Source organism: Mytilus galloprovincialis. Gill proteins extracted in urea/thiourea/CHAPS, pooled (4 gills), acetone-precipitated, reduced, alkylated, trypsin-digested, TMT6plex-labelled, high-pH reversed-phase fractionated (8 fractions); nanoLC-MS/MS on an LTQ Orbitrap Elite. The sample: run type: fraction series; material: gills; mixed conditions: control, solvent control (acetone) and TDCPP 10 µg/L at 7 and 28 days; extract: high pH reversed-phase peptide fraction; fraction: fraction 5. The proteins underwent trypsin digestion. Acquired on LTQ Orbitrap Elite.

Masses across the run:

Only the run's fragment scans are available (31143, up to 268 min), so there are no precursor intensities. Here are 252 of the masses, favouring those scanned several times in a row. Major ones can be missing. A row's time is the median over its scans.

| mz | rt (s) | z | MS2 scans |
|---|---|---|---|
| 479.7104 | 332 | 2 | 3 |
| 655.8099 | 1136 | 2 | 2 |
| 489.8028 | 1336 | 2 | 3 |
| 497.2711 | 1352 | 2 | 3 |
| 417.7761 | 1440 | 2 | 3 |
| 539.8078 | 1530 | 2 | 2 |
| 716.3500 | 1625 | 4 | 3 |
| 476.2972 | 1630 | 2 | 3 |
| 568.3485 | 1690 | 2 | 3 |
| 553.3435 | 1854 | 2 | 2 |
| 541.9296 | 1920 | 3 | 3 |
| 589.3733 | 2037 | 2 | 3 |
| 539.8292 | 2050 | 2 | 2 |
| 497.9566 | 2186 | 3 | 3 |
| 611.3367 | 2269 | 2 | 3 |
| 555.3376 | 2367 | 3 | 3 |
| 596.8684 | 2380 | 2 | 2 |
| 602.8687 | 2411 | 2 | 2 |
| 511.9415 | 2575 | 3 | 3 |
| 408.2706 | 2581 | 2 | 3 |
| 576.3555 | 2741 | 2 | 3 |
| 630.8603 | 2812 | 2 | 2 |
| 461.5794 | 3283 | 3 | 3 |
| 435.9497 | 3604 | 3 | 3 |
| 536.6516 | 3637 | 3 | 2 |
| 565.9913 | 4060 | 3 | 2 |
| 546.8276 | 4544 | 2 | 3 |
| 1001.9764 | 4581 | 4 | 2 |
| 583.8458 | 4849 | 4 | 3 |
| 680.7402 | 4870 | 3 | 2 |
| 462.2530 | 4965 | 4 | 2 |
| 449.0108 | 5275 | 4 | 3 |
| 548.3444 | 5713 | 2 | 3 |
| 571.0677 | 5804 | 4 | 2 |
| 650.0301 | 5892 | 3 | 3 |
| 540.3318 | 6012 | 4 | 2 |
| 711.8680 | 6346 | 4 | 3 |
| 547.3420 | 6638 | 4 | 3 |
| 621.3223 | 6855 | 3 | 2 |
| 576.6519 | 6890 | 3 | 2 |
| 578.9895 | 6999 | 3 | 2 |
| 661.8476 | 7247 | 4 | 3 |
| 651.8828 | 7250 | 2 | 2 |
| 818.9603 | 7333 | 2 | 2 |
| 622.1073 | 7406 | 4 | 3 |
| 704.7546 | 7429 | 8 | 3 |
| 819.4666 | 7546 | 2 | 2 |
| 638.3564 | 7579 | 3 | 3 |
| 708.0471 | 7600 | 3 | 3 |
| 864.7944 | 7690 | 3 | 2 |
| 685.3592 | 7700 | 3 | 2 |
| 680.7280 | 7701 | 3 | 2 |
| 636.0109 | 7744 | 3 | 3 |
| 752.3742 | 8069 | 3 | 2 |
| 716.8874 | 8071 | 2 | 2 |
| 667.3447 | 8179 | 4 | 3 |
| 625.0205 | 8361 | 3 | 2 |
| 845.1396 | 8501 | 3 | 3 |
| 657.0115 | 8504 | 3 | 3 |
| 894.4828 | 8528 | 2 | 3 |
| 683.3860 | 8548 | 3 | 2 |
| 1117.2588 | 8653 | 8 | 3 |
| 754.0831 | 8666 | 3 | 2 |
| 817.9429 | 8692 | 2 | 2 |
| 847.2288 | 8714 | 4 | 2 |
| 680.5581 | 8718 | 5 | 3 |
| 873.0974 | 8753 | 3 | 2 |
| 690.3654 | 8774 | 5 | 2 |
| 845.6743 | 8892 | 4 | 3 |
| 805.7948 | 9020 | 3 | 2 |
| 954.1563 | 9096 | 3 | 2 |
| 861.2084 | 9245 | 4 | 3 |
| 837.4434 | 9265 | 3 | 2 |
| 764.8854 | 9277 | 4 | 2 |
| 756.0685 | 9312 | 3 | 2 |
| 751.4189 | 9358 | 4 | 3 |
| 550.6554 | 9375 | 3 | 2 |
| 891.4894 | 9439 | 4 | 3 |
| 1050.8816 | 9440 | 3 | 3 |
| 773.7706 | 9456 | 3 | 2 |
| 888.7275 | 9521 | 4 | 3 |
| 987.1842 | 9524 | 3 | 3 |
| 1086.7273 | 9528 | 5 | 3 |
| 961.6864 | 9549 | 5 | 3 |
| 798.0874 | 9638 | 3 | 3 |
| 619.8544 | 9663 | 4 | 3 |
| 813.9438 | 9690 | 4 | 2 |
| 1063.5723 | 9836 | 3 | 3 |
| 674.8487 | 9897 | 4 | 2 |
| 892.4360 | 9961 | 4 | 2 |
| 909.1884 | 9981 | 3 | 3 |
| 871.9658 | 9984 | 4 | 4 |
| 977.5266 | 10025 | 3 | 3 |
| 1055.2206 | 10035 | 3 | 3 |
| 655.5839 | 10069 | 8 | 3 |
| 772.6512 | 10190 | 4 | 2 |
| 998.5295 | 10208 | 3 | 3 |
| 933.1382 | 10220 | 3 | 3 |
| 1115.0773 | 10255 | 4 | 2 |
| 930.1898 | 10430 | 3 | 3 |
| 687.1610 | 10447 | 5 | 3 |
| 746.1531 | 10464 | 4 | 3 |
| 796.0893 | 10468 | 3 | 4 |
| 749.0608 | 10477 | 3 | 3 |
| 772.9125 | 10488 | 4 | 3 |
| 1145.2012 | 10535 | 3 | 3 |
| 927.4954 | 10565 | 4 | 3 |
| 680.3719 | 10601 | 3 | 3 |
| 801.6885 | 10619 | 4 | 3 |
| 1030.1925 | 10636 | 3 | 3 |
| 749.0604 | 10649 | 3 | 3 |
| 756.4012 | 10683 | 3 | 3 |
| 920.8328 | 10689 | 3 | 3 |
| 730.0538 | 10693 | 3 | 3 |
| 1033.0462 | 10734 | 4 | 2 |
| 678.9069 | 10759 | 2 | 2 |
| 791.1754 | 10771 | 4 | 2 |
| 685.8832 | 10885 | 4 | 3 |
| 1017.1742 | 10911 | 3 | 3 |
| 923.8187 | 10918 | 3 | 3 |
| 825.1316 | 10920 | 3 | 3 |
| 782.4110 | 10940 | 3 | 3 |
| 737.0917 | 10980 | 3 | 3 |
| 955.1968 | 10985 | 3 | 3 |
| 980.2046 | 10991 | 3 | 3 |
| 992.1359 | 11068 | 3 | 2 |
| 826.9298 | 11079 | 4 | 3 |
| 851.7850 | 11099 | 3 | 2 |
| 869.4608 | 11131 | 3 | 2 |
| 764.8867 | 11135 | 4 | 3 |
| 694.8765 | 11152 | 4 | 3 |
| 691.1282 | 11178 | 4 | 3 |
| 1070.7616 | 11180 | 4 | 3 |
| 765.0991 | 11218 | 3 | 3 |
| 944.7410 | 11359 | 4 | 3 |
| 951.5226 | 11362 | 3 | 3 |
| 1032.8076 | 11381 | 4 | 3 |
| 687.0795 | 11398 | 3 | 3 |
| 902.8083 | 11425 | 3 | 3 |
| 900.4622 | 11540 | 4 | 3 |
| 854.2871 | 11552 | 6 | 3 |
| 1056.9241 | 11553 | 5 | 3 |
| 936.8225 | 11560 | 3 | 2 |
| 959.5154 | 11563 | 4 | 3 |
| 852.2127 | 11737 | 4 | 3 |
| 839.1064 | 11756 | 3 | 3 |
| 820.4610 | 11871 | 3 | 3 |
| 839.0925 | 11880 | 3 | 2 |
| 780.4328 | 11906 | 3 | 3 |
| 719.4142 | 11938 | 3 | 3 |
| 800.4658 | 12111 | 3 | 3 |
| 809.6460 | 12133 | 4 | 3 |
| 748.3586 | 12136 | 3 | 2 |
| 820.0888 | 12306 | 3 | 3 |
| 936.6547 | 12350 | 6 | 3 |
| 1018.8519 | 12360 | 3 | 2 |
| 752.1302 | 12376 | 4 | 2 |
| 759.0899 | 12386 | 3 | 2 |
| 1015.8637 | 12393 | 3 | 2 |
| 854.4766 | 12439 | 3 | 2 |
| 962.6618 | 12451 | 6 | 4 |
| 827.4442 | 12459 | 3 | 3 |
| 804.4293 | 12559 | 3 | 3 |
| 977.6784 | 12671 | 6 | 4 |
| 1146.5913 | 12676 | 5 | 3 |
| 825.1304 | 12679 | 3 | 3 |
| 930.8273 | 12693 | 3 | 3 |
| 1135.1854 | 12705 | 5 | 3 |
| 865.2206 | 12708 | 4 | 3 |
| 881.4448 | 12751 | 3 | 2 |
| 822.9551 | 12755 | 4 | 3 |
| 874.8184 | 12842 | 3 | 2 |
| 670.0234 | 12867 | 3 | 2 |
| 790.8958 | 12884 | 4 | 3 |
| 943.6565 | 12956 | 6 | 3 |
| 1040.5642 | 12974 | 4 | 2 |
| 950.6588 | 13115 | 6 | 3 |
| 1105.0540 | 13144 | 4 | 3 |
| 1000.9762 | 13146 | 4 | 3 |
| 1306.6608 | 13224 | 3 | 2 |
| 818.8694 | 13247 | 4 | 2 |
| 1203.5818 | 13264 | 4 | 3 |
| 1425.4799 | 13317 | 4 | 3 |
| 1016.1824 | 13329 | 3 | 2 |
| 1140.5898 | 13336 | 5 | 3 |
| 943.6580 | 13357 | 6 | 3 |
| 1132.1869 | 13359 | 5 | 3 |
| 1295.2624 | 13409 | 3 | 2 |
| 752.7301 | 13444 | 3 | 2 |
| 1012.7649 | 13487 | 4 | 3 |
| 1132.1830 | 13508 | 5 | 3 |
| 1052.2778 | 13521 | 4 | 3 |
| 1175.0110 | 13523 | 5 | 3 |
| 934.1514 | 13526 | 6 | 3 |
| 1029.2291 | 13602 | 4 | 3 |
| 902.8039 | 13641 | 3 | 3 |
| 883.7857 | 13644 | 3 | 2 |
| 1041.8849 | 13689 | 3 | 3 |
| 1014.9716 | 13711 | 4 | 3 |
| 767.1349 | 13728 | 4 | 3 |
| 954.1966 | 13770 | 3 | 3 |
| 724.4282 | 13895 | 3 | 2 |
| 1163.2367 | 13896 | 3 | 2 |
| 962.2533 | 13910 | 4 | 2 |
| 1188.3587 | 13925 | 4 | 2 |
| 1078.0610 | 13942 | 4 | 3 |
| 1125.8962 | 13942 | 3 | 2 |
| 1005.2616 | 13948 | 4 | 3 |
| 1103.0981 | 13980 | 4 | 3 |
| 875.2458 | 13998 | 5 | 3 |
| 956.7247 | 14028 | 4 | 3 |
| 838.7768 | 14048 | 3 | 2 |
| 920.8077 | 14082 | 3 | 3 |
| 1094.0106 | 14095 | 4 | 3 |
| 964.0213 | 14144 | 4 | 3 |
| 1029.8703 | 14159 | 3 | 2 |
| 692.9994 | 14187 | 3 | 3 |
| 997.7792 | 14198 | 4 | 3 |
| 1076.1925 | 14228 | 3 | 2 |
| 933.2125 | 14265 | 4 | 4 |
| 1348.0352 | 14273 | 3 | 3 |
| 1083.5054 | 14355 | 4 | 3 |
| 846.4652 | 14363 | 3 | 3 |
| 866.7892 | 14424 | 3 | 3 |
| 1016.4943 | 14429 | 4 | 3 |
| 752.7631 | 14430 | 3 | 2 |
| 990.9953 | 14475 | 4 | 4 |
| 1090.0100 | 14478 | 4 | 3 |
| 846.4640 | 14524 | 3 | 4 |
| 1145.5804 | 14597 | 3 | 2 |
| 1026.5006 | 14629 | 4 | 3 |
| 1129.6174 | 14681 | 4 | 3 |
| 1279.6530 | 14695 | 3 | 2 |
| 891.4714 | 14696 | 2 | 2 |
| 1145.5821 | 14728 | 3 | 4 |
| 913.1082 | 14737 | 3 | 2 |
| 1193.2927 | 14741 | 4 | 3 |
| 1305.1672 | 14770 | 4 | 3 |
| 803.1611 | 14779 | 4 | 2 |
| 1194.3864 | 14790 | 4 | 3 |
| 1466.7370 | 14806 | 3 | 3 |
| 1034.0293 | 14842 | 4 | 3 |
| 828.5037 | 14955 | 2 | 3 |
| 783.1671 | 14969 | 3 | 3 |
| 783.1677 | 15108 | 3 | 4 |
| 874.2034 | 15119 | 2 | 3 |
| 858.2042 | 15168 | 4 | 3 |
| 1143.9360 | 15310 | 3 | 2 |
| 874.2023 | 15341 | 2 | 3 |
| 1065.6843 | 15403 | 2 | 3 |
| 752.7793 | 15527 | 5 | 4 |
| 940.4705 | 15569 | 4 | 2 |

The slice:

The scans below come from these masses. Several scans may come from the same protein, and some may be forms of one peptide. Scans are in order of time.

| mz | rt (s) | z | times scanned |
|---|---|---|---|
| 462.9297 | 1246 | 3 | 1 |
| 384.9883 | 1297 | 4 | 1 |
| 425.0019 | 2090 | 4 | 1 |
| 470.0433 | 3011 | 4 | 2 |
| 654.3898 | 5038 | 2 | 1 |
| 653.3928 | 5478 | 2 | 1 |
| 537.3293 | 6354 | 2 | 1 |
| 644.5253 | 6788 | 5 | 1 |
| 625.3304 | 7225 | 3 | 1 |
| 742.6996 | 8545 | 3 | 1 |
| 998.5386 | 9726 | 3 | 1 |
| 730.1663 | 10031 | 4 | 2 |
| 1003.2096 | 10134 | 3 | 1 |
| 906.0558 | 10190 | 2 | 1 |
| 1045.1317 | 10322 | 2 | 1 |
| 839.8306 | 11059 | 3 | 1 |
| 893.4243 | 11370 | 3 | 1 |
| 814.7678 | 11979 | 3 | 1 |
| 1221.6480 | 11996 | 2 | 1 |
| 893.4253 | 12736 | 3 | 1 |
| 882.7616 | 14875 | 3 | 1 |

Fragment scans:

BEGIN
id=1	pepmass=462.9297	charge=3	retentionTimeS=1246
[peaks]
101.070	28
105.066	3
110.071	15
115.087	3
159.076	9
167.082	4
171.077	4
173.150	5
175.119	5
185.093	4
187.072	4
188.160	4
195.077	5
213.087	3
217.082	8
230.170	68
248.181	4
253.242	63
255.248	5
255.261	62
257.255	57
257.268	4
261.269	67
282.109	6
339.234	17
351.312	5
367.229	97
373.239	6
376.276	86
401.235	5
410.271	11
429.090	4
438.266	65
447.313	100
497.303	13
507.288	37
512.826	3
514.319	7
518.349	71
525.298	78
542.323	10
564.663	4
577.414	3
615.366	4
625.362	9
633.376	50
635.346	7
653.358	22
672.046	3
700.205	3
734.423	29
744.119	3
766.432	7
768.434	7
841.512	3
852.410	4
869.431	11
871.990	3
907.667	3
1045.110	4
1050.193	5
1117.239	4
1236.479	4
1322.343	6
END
Best match: (+229.16)-HASQTDAAK(+229.16)
Est. probability: 99%
Other candidates: none
From: Cortactin (MGAL_10B060792, A0A8B6BP95)
Interpreted peaks:
376.276 y1
447.313 y2
518.349 y3
633.376 y4
734.423 y5
367.229 b1
438.266 b2
525.298 b3
653.358 b4
869.431 b6
615.366 y4-18
507.288 b3-18
635.346 b4-18
852.410 b6-17
339.234 a1
410.271 a2
497.303 a3
625.362 a4
159.076 internal AS
187.072 internal DA
217.082 internal TD
101.070 Imm-Q
110.071 Imm-H
230.170 intact tag

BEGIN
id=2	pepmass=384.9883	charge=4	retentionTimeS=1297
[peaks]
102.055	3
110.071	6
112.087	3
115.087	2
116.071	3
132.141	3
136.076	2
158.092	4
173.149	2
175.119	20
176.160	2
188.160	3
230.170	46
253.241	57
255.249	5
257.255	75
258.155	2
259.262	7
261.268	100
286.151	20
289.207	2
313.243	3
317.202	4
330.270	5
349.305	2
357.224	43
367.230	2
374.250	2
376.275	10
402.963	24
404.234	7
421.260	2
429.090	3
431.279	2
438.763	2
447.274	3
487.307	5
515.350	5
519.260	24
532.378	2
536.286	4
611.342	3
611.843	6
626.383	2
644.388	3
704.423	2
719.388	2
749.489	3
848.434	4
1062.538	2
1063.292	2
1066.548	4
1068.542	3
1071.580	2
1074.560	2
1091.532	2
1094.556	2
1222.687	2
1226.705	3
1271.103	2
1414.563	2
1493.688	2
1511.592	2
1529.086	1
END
Best match: (+229.16)-SSDK(+229.16)EK(+229.16)R
Est. probability: 90%
Other candidates: none
From: Asparaginyl-tRNA synthetase (MGAL_10B071494, A0A8B6H8N6)
Interpreted peaks:
175.119 y1
532.378 y2
317.202 b1
404.234 b2
519.260 b3
438.763 b4(2+)
158.092 y1-17
515.350 y2-17
644.388 y3-17
289.207 a1
102.055 Imm-E
112.087 Imm-R-17
230.170 intact tag

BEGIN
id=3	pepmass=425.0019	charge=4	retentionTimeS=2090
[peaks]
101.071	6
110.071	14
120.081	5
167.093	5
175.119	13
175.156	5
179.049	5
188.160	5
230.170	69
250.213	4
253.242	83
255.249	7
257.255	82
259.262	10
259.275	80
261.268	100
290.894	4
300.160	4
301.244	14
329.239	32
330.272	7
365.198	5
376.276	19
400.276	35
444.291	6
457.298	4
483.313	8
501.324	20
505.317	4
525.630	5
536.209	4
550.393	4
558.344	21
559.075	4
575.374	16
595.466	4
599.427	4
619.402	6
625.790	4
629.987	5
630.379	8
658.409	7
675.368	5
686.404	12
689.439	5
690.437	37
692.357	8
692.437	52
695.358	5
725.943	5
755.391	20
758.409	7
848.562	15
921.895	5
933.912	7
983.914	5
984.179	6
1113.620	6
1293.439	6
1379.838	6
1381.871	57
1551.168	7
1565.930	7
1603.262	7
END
Best match: (+229.16)-VATGQVAGHDRK(+229.16)
Est. probability: 99%
Other candidates: none
From: Echinoderm microtubule-associated protein-like 1/2 (MGAL_10B062815, A0A8B6GYV7)
Interpreted peaks:
376.276 y1
329.239 b1
400.276 b2
501.324 b3
558.344 b4
686.404 b5
630.379 y3-17
483.313 b3-18
301.244 a1
658.409 a5
101.071 Imm-Q
110.071 Imm-H
230.170 intact tag

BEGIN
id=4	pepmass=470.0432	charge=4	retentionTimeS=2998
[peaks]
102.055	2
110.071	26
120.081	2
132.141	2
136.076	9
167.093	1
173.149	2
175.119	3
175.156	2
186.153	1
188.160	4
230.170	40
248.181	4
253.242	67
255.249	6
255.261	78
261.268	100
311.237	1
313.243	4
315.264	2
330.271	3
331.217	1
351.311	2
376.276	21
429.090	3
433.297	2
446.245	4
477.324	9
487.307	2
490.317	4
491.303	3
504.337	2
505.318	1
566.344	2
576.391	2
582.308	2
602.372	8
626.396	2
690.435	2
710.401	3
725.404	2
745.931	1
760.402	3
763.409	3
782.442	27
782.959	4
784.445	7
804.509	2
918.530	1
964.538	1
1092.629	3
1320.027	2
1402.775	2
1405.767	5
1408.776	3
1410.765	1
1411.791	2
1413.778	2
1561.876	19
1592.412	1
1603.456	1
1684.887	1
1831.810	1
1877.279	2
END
Best match: (+229.16)-TDK(+229.16)DK(+229.16)PEK(+229.16)
Est. probability: 90%
Other candidates: none
From: Ig-like domain-containing protein (MGAL_10B063123, A0A8B6C7W9)
Interpreted peaks:
376.276 y1
505.318 y2
602.372 y3
331.217 b1
446.245 b2
918.530 b4
487.307 y2-18
102.055 Imm-E
230.170 intact tag

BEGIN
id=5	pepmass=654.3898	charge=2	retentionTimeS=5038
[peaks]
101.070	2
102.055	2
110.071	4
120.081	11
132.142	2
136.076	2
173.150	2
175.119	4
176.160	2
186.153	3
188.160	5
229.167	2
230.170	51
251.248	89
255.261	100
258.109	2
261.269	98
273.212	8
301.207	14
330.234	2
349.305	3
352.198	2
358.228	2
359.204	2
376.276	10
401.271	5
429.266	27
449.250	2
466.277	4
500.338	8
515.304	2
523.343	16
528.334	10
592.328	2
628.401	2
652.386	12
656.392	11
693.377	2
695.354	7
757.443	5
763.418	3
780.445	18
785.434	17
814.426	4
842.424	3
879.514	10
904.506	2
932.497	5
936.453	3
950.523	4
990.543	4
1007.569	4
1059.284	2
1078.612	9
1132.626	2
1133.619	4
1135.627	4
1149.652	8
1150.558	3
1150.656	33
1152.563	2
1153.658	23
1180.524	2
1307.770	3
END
Best match: (+229.16)-AQVQEFK(+229.16)
Est. probability: 99%
Other candidates: none
From: EF-hand domain-containing protein (MGAL_10B011926, A0A8B6EFV5)
Interpreted peaks:
376.276 y1
523.343 y2
652.386 y3
780.445 y4
879.514 y5
1007.569 y6
301.207 b1
429.266 b2
528.334 b3
656.392 b4
785.434 b5
932.497 b6
763.418 y4-17
990.543 y6-17
273.212 a1
401.271 a2
500.338 a3
628.401 a4
757.443 a5
904.506 a6
1307.770 parent
101.070 Imm-Q
102.055 Imm-E
120.081 Imm-F
230.170 intact tag

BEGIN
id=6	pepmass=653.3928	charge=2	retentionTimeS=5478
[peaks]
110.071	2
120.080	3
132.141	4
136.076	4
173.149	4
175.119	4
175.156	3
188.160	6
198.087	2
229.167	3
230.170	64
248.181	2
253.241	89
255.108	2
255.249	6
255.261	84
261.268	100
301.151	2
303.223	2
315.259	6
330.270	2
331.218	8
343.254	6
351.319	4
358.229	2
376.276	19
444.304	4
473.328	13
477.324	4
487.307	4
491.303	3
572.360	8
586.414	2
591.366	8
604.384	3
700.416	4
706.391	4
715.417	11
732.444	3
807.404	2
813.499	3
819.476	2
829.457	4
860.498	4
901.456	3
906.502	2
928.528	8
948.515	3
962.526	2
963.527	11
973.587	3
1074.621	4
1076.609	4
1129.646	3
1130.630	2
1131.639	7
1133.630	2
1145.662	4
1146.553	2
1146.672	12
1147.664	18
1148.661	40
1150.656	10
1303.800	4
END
Best match: (+229.16)-IGSLDNTK(+229.16)
Est. probability: 90%
Other candidates: none
From: Microtubule-associated protein (MGAL_10B025364, A0A8B6F2Y5)
Interpreted peaks:
376.276 y1
477.324 y2
591.366 y3
706.391 y4
819.476 y5
906.502 y6
963.527 y7
343.254 b1
487.307 b3
715.417 b5
829.457 b6
315.259 a1
230.170 intact tag

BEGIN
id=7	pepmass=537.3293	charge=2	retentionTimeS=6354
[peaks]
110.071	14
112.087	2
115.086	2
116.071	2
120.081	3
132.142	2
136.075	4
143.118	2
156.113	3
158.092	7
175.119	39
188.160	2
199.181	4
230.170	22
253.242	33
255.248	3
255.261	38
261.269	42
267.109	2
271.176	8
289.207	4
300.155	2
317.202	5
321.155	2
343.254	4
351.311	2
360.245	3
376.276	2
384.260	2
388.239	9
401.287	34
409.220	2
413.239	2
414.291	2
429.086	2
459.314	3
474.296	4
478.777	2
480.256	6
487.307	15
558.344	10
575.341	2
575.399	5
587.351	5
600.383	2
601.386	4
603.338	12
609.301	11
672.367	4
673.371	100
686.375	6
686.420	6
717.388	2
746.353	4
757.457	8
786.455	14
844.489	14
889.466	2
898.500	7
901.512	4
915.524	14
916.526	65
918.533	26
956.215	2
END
Best match: (+229.16)-SAVADILR
Est. probability: 95%
Other candidates: none
From: Echinoderm microtubule-associated protein-like 1/2 (MGAL_10B062815, A0A8B6GYV7)
Interpreted peaks:
175.119 y1
401.287 y3
587.351 y5
686.420 y6
757.457 y7
317.202 b1
388.239 b2
487.307 b3
558.344 b4
673.371 b5
786.455 b6
158.092 y1-17
271.176 y2-17
384.260 y3-17
289.207 a1
360.245 a2
459.314 a3
300.155 internal ADI
413.239 internal ADIL
112.087 Imm-R-17
230.170 intact tag

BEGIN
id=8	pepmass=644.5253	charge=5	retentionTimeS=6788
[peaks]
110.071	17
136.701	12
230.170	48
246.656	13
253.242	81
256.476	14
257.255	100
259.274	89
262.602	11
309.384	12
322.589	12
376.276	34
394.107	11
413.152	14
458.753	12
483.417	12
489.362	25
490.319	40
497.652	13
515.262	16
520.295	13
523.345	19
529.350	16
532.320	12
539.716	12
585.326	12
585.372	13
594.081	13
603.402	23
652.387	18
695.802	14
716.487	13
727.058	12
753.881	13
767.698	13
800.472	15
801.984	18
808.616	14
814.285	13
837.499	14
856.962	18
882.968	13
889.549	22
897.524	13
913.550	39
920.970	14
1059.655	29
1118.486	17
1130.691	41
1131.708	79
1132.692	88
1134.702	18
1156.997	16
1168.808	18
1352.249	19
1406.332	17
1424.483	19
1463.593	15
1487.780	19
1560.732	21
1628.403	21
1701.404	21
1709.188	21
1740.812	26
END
Best match: unknown

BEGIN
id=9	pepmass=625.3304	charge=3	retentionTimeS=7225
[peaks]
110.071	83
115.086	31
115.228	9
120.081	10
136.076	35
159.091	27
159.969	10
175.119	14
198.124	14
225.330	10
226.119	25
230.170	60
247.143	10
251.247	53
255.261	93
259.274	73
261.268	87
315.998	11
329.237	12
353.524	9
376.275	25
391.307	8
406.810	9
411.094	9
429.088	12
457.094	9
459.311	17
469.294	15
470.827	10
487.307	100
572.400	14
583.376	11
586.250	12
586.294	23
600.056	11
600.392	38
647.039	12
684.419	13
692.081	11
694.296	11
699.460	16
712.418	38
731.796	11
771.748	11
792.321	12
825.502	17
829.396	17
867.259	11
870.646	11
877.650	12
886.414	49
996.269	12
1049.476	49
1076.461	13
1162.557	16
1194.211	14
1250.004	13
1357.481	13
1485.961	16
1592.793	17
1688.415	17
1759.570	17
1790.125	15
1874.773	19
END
Best match: (+42.01)-SK(+229.16)PQIYGGWGPEQR
Est. probability: 99%
Other candidates: none
From: Cystatin domain-containing protein (MGAL_10B032146, A0A8B6CUI6)
Interpreted peaks:
175.119 y1
586.294 y5
829.396 y7
886.414 y8
1049.476 y9
1162.557 y10
487.307 b2
712.418 b4
825.502 b5
469.294 b2-18
459.311 a2
684.419 a4
583.376 internal K(+229.16)PQ
136.076 Imm-Y
159.091 Imm-W
230.170 intact tag

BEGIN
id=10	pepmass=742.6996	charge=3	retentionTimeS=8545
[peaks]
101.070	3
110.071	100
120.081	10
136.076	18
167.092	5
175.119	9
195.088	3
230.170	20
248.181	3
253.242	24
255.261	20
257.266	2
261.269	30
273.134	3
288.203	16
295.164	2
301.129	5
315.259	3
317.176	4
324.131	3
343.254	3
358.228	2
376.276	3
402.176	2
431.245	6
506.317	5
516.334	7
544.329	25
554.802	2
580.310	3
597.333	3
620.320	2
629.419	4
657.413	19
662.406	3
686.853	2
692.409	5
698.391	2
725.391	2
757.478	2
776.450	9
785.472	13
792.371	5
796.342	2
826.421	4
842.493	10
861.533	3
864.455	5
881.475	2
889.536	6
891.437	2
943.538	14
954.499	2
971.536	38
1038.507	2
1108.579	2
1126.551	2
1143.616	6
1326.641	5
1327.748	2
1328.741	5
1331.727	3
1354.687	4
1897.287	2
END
Best match: (+229.16)-GSGLLQGEHYTMFSGHYI
Est. probability: 99%
Other candidates: none
From: Putative C1q domain containing protein MgC1q11 (MgC1q11, F0V448)
Interpreted peaks:
295.164 y2
431.245 b3
544.329 b4
657.413 b5
785.472 b6
842.493 b7
971.536 b8
554.802 b9(2+)
686.853 b11(2+)
1354.687 b11-18
516.334 a4
629.419 a5
757.478 a6
943.538 a8
167.092 internal GH-28
195.088 internal GH
273.134 internal HY-28
301.129 internal HY
324.131 internal GEH
402.176 internal HYT
101.070 Imm-Q
110.071 Imm-H
120.081 Imm-F
136.076 Imm-Y
230.170 intact tag

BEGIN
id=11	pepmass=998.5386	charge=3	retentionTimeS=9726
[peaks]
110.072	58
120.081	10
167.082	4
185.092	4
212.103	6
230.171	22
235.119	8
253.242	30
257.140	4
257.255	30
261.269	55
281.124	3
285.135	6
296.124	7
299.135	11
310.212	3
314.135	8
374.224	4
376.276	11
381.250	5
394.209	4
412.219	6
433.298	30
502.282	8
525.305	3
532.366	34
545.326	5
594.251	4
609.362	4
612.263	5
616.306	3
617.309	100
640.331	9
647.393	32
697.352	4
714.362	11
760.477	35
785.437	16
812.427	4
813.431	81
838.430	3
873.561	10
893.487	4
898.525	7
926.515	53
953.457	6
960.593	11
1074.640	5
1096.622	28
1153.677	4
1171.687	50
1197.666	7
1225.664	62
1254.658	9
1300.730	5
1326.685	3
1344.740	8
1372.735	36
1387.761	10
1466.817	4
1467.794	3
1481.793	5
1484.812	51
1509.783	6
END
Best match: (+229.16)-GSQDPVLAVEFHPSEPNSIIDVGK(+229.16)
Est. probability: 99%
Other candidates: none
From: Echinoderm microtubule-associated protein-like 1/2 (MGAL_10B062815, A0A8B6GYV7)
Interpreted peaks:
376.276 y1
433.298 y2
532.366 y3
647.393 y4
760.477 y5
873.561 y6
960.593 y7
1074.640 y8
1171.687 y9
1300.730 y10
1387.761 y11
1484.812 y12
374.224 b2
502.282 b3
617.309 b4
714.362 b5
813.431 b6
926.515 b7
1096.622 b9
1225.664 b10
1372.735 b11
1509.783 b12
1153.677 y9-18
1466.817 y12-18
1467.794 y12-17
838.430 b14-18(2+)
785.437 a6
898.525 a7
1197.666 a10
1344.740 a11
1481.793 a12
167.082 internal PS-18
185.092 internal PS
212.103 internal PN
235.119 internal HP
257.140 internal FH-28
281.124 internal PNS-18
285.135 internal FH
296.124 internal PSE-18
299.135 internal PNS
310.212 internal PVL
314.135 internal PSE
381.250 internal PVLA
412.219 internal PNSI
525.305 internal PNSII
609.362 internal PVLAVE
612.263 internal PSEPNS
640.331 internal PNSIID
110.072 Imm-H
120.081 Imm-F
230.171 intact tag

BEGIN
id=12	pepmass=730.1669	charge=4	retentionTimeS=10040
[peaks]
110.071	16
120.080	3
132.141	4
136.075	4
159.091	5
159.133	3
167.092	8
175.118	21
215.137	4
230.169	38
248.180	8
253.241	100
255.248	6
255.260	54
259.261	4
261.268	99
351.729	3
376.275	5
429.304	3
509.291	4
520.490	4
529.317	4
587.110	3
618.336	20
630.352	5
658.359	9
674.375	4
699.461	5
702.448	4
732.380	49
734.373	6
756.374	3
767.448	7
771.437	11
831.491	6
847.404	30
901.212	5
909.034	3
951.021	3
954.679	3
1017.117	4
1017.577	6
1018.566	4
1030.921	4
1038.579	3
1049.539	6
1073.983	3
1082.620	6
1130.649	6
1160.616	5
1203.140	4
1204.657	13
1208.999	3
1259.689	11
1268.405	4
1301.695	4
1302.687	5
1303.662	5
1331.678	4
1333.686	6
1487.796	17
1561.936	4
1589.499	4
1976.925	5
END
Best match: (+229.16)-K(+229.16)DEWLELDLIK(+229.16)N(+0.98)NNMVVR
Est. probability: 90%
Other candidates: (+229.16)-K(+229.16)DEWLELDLIK(+229.16)NN(+0.98)NMVVR, 5%
From: Putative C1q domain containing protein MgC1q11 (MgC1q11, F0V448)
Interpreted peaks for the leading candidate:
175.118 y1
618.336 y5
732.380 y6
847.404 y7
1204.657 y8
951.021 y14(2+)
702.448 b2
351.729 b2(2+)
831.491 b3
1017.577 b4
509.291 b4(2+)
1130.649 b5
1259.689 b6
630.352 b6(2+)
1487.796 b8
767.448 b13(3+)
699.461 internal DLIK(+229.16)
159.091 Imm-W
230.169 intact tag

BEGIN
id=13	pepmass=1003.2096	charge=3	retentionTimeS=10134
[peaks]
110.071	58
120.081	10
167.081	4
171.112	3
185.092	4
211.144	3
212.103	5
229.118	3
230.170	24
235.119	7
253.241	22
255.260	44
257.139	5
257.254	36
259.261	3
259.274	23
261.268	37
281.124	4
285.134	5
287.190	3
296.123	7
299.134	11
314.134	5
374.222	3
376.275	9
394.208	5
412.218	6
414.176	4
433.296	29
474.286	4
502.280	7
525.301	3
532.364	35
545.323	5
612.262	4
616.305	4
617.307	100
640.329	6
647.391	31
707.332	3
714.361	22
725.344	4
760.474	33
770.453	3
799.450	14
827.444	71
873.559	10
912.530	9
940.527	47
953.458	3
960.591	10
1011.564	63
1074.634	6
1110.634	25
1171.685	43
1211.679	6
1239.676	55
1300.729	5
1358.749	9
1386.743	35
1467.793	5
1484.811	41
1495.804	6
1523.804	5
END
Best match: none found

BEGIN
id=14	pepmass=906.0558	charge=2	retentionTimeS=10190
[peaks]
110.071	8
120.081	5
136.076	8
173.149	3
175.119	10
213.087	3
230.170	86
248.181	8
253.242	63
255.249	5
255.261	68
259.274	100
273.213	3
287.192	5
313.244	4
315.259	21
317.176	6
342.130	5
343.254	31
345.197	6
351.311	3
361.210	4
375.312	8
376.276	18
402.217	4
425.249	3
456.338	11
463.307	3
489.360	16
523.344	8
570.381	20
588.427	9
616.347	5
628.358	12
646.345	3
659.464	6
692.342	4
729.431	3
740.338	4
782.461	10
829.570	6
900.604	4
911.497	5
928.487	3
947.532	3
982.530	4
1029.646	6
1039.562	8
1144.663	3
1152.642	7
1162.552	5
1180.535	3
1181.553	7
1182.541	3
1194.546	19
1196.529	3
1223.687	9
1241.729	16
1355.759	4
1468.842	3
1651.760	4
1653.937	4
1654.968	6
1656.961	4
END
Best match: (+229.16)-IINPDEAGLAVLK(+229.16)
Est. probability: 99%
Other candidates: none
From: RanBP2-type domain-containing protein (MGAL_10B052925, A0A8B6CU38)
Interpreted peaks:
376.276 y1
489.360 y2
588.427 y3
659.464 y4
829.570 y6
900.604 y7
1029.646 y8
1241.729 y10
1355.759 y11
343.254 b1
456.338 b2
570.381 b3
782.461 b5
911.497 b6
1039.562 b8
1152.642 b9
1223.687 b10
315.259 a1
342.130 internal PDE
230.170 intact tag

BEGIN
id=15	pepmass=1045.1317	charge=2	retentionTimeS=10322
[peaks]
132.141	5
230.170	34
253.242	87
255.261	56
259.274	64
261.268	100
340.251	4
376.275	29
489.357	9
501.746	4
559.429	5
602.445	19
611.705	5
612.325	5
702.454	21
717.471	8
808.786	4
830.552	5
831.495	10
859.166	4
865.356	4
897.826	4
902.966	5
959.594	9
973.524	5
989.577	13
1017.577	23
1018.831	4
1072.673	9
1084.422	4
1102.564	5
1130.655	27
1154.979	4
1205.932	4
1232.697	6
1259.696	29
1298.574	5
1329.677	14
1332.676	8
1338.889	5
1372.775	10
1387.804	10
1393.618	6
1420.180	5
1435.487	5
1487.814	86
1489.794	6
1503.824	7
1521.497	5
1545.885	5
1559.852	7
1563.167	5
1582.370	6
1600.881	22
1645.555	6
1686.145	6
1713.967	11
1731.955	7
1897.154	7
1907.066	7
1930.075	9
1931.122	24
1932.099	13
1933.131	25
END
Compared with scan 12, the neutral mass is about 828.39 Da lighter. Shared peaks include that scan's b2, b3, b4, b5, b6 and b8. Moved by the same mass: that scan's y8 to 376.275 (y1 here).
Best match: (+229.16)-K(+229.16)DEWLELDLIK(+229.16)
Est. probability: 99%
Other candidates: none
From: Putative C1q domain containing protein MgC1q11 (MgC1q11, F0V448)
Interpreted peaks:
376.275 y1
489.357 y2
602.445 y3
717.471 y4
830.552 y5
959.594 y6
1072.673 y7
1387.804 y9
702.454 b2
831.495 b3
1017.577 b4
1130.655 b5
1259.696 b6
1372.775 b7
1487.814 b8
1600.881 b9
1713.967 b10
559.429 a1
989.577 a4
230.170 intact tag

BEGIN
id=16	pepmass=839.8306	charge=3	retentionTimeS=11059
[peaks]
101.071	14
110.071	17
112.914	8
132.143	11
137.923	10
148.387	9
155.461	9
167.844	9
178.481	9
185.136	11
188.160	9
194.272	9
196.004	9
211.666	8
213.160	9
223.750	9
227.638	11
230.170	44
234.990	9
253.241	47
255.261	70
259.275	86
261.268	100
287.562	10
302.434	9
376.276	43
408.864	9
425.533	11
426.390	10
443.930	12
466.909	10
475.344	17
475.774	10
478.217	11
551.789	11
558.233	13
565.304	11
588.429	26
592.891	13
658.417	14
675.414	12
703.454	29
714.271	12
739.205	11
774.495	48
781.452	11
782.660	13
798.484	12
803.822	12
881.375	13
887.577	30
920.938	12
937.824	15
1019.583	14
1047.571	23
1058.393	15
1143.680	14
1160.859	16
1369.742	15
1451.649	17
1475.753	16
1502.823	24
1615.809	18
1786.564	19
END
Best match: (+229.16)-TK(+229.16)DDELTLQQLADLVK(+229.16)
Est. probability: 99%
Other candidates: none
From: MIB/HERC2 domain-containing protein (MGAL_10B039495, A0A8B6FMF5)
Interpreted peaks:
376.276 y1
475.344 y2
588.429 y3
703.454 y4
774.495 y5
887.577 y6
1143.680 y8
1047.571 b5
1019.583 a5
101.071 Imm-Q
230.170 intact tag

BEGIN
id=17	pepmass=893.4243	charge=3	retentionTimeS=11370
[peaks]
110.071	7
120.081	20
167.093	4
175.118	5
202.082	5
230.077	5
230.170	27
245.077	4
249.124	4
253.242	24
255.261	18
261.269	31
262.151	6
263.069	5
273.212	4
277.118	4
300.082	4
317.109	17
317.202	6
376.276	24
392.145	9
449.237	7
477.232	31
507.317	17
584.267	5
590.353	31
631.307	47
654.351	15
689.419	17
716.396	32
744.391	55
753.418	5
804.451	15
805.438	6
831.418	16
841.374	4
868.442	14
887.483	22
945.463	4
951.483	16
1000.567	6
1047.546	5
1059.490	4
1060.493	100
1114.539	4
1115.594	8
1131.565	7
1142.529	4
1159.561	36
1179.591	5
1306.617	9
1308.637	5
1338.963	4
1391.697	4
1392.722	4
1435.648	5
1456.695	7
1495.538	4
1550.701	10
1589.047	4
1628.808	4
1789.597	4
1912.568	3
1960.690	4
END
Best match: (+229.16)-SC(+57.02)PGISNDVFEDLM(+15.99)DVM(+15.99)MK(+229.16)
Est. probability: 98%
Other candidates: none
From: Putative C1q domain containing protein MgC1q11 (MgC1q11, F0V448)
Interpreted peaks:
376.276 y1
507.317 y2
654.351 y3
753.418 y4
868.442 y5
317.202 b1
477.232 b2
631.307 b4
744.391 b5
831.418 b6
945.463 b7
1060.493 b8
1159.561 b9
1306.617 b10
1550.701 b12
590.353 y3-64
689.419 y4-64
804.451 y5-64
951.483 y6-64
1179.591 y8-64
1308.637 y9-64
1142.529 b9-17
449.237 a2
716.396 a5
1131.565 a9
202.082 internal SN
230.077 internal ND
245.077 internal ED
249.124 internal FE-28
263.069 internal M(+15.99)D
277.118 internal FE
317.109 internal SND
392.145 internal FED
584.267 internal PGISND
120.081 Imm-F
230.170 intact tag

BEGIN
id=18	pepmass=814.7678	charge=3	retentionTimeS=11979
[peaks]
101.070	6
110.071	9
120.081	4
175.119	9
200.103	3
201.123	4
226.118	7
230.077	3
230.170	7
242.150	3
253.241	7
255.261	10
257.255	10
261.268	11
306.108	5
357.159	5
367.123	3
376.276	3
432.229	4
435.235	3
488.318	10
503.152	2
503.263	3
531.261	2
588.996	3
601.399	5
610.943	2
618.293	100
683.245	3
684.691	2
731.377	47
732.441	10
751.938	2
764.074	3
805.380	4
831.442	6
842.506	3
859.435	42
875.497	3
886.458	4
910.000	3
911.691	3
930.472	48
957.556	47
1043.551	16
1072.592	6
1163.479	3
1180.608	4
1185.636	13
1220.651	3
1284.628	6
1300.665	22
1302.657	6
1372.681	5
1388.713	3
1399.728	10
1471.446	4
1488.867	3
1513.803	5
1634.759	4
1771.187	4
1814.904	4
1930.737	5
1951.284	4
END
Best match: (+229.16)-SDADIQALVDNNPQMISLLR
Est. probability: 99%
Other candidates: none
From: Cystatin domain-containing protein (MGAL_10B032146, A0A8B6CUI6)
Interpreted peaks:
175.119 y1
488.318 y4
601.399 y5
732.441 y6
957.556 y8
1185.636 y10
1300.665 y11
1399.728 y12
432.229 b2
503.263 b3
618.293 b4
731.377 b5
859.435 b6
930.472 b7
1043.551 b8
831.442 a6
200.103 internal QA
201.123 internal IS
226.118 internal PQ
230.077 internal DN
242.150 internal IQ
357.159 internal PQM
101.070 Imm-Q
230.170 intact tag

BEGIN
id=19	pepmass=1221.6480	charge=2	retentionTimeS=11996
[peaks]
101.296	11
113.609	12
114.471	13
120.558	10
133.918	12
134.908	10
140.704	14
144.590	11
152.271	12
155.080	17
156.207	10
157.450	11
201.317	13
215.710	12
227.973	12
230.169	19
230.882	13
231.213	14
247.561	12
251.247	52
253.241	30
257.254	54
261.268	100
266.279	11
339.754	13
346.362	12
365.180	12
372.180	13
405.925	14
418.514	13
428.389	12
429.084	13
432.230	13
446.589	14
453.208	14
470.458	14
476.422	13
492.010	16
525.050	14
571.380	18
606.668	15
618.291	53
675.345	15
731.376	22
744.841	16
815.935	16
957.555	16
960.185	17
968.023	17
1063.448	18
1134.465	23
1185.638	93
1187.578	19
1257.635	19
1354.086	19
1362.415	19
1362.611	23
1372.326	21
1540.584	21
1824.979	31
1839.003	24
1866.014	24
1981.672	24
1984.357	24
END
Same neutral mass as scan 18, at another charge and at about the same time. Shared peaks include that scan's b2, b4, b5, y8 and y10.
Best match: (+229.16)-SDADIQALVDNNPQMISLLR
Est. probability: 90%
Other candidates: none
From: Cystatin domain-containing protein (MGAL_10B032146, A0A8B6CUI6)
Interpreted peaks:
957.555 y8
1185.638 y10
1824.979 y16
432.230 b2
618.291 b4
731.376 b5
1257.635 b10
230.169 intact tag

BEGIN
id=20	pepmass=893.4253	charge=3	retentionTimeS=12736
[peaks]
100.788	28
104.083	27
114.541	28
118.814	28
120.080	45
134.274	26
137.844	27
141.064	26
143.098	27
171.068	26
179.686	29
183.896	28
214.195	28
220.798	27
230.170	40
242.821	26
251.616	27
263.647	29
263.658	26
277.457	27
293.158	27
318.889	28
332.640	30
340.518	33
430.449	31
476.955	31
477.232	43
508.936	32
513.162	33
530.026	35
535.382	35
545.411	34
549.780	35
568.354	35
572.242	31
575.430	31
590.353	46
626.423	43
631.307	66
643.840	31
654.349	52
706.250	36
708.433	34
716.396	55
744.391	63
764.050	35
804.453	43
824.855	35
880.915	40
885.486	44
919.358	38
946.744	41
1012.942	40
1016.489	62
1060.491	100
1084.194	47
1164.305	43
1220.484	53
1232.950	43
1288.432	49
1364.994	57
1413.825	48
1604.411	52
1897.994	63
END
Same precursor as scan 17, but 23 min later. A modification may sit on another residue here, which would move the fragments between the two sites. Shared peaks include scan 17's b2, b4, b5, b8 and y3.
Best match: (+229.16)-SC(+57.02)PGISNDVFEDLM(+15.99)DVMM(+15.99)K(+229.16)
Est. probability: 50%
Other candidates: (+229.16)-SC(+57.02)PGISNDVFEDLM(+15.99)DVM(+15.99)MK(+229.16), 40%
From: Putative C1q domain containing protein MgC1q11 (MgC1q11, F0V448)
Interpreted peaks for the leading candidate:
654.349 y3
477.232 b2
631.307 b4
744.391 b5
1060.491 b8
590.353 y3-64
716.396 a5
120.080 Imm-F
230.170 intact tag

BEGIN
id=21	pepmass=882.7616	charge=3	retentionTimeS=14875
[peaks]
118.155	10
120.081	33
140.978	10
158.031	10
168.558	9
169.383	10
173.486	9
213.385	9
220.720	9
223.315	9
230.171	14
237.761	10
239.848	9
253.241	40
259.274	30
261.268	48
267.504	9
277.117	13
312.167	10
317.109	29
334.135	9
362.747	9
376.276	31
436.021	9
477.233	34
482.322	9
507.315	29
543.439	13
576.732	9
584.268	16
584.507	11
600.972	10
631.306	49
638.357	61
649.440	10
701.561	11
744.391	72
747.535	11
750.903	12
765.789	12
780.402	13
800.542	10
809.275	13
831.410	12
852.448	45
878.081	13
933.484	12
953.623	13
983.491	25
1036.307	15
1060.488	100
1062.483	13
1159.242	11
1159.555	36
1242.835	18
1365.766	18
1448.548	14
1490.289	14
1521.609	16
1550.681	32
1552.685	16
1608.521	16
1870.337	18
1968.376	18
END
Against scan 17, the neutral mass is about 31.99 Da lighter. Recurring here: scan 17's b4, b5, b6, b8, b9, b12, y1 and y2.
Best match: (+229.16)-SC(+57.02)PGISNDVFEDLMDVMMK(+229.16)
Est. probability: 99%
Other candidates: none
From: Putative C1q domain containing protein MgC1q11 (MgC1q11, F0V448)
Interpreted peaks:
376.276 y1
507.315 y2
638.357 y3
852.448 y5
983.491 y6
477.233 b2
631.306 b4
744.391 b5
831.410 b6
1060.488 b8
1159.555 b9
1550.681 b12
277.117 internal FE
317.109 internal SND
584.268 internal PGISND
120.081 Imm-F
230.171 intact tag

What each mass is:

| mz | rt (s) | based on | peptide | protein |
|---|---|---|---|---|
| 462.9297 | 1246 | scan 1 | (+229.16)-HASQTDAAK(+229.16) | Cortactin (A0A8B6BP95) |
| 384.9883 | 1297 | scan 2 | (+229.16)-SSDK(+229.16)EK(+229.16)R | Asparaginyl-tRNA synthetase (A0A8B6H8N6) |
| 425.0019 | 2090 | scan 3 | (+229.16)-VATGQVAGHDRK(+229.16) | Echinoderm microtubule-associated protein-like 1/2 (A0A8B6GYV7) |
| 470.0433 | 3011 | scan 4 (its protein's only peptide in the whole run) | (+229.16)-TDK(+229.16)DK(+229.16)PEK(+229.16) | Ig-like domain-containing protein (A0A8B6C7W9) (rests on one peptide) |
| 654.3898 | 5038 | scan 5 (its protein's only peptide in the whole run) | (+229.16)-AQVQEFK(+229.16) | EF-hand domain-containing protein (A0A8B6EFV5) (rests on one peptide) |
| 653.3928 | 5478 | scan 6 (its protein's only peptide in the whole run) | (+229.16)-IGSLDNTK(+229.16) | Microtubule-associated protein (A0A8B6F2Y5) (rests on one peptide) |
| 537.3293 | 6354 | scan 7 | (+229.16)-SAVADILR | Echinoderm microtubule-associated protein-like 1/2 (A0A8B6GYV7) |
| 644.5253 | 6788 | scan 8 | unknown | - |
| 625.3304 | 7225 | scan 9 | (+42.01)-SK(+229.16)PQIYGGWGPEQR | Cystatin domain-containing protein (A0A8B6CUI6) |
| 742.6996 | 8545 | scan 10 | (+229.16)-GSGLLQGEHYTMFSGHYI | MgC1q11 |
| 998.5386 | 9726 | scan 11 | (+229.16)-GSQDPVLAVEFHPSEPNSIIDVGK(+229.16) | Echinoderm microtubule-associated protein-like 1/2 (A0A8B6GYV7) |
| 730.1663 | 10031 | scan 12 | (+229.16)-K(+229.16)DEWLELDLIK(+229.16)N(+0.98)NNMVVR (site uncertain) | MgC1q11 |
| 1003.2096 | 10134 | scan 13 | unknown | - |
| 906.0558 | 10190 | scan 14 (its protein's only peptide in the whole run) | (+229.16)-IINPDEAGLAVLK(+229.16) | RanBP2-type domain-containing protein (A0A8B6CU38) (rests on one peptide) |
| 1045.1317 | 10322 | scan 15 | (+229.16)-K(+229.16)DEWLELDLIK(+229.16) | MgC1q11 |
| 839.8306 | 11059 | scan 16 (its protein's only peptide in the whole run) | (+229.16)-TK(+229.16)DDELTLQQLADLVK(+229.16) | MIB/HERC2 domain-containing protein (A0A8B6FMF5) (rests on one peptide) |
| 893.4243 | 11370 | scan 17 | (+229.16)-SC(+57.02)PGISNDVFEDLM(+15.99)DVM(+15.99)MK(+229.16) | MgC1q11 |
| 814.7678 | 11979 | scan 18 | (+229.16)-SDADIQALVDNNPQMISLLR | Cystatin domain-containing protein (A0A8B6CUI6) |
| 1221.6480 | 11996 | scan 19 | (+229.16)-SDADIQALVDNNPQMISLLR | Cystatin domain-containing protein (A0A8B6CUI6) |
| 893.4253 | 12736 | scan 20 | (+229.16)-SC(+57.02)PGISNDVFEDLM(+15.99)DVMM(+15.99)K(+229.16) (site uncertain) | MgC1q11 |
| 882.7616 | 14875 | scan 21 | (+229.16)-SC(+57.02)PGISNDVFEDLMDVMMK(+229.16) | MgC1q11 |

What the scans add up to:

- Scans 3, 7 and 11: 3 peptides of Echinoderm microtubule-associated protein-like 1/2 (MGAL_10B062815, A0A8B6GYV7). These scans cover residues 43-50, 259-270 and 349-372 of its 535 residues.
- Scans 9, 18 and 19: 2 peptides of Cystatin domain-containing protein (MGAL_10B032146, A0A8B6CUI6). These scans cover residues 2-35 of its 101 residues.
- Scans 10, 12, 15, 17, 20 and 21: 4 peptides of Putative C1q domain containing protein MgC1q11 (MgC1q11, F0V448). These scans cover residues 20-38, 113-130 and 162-179 of its 179 residues.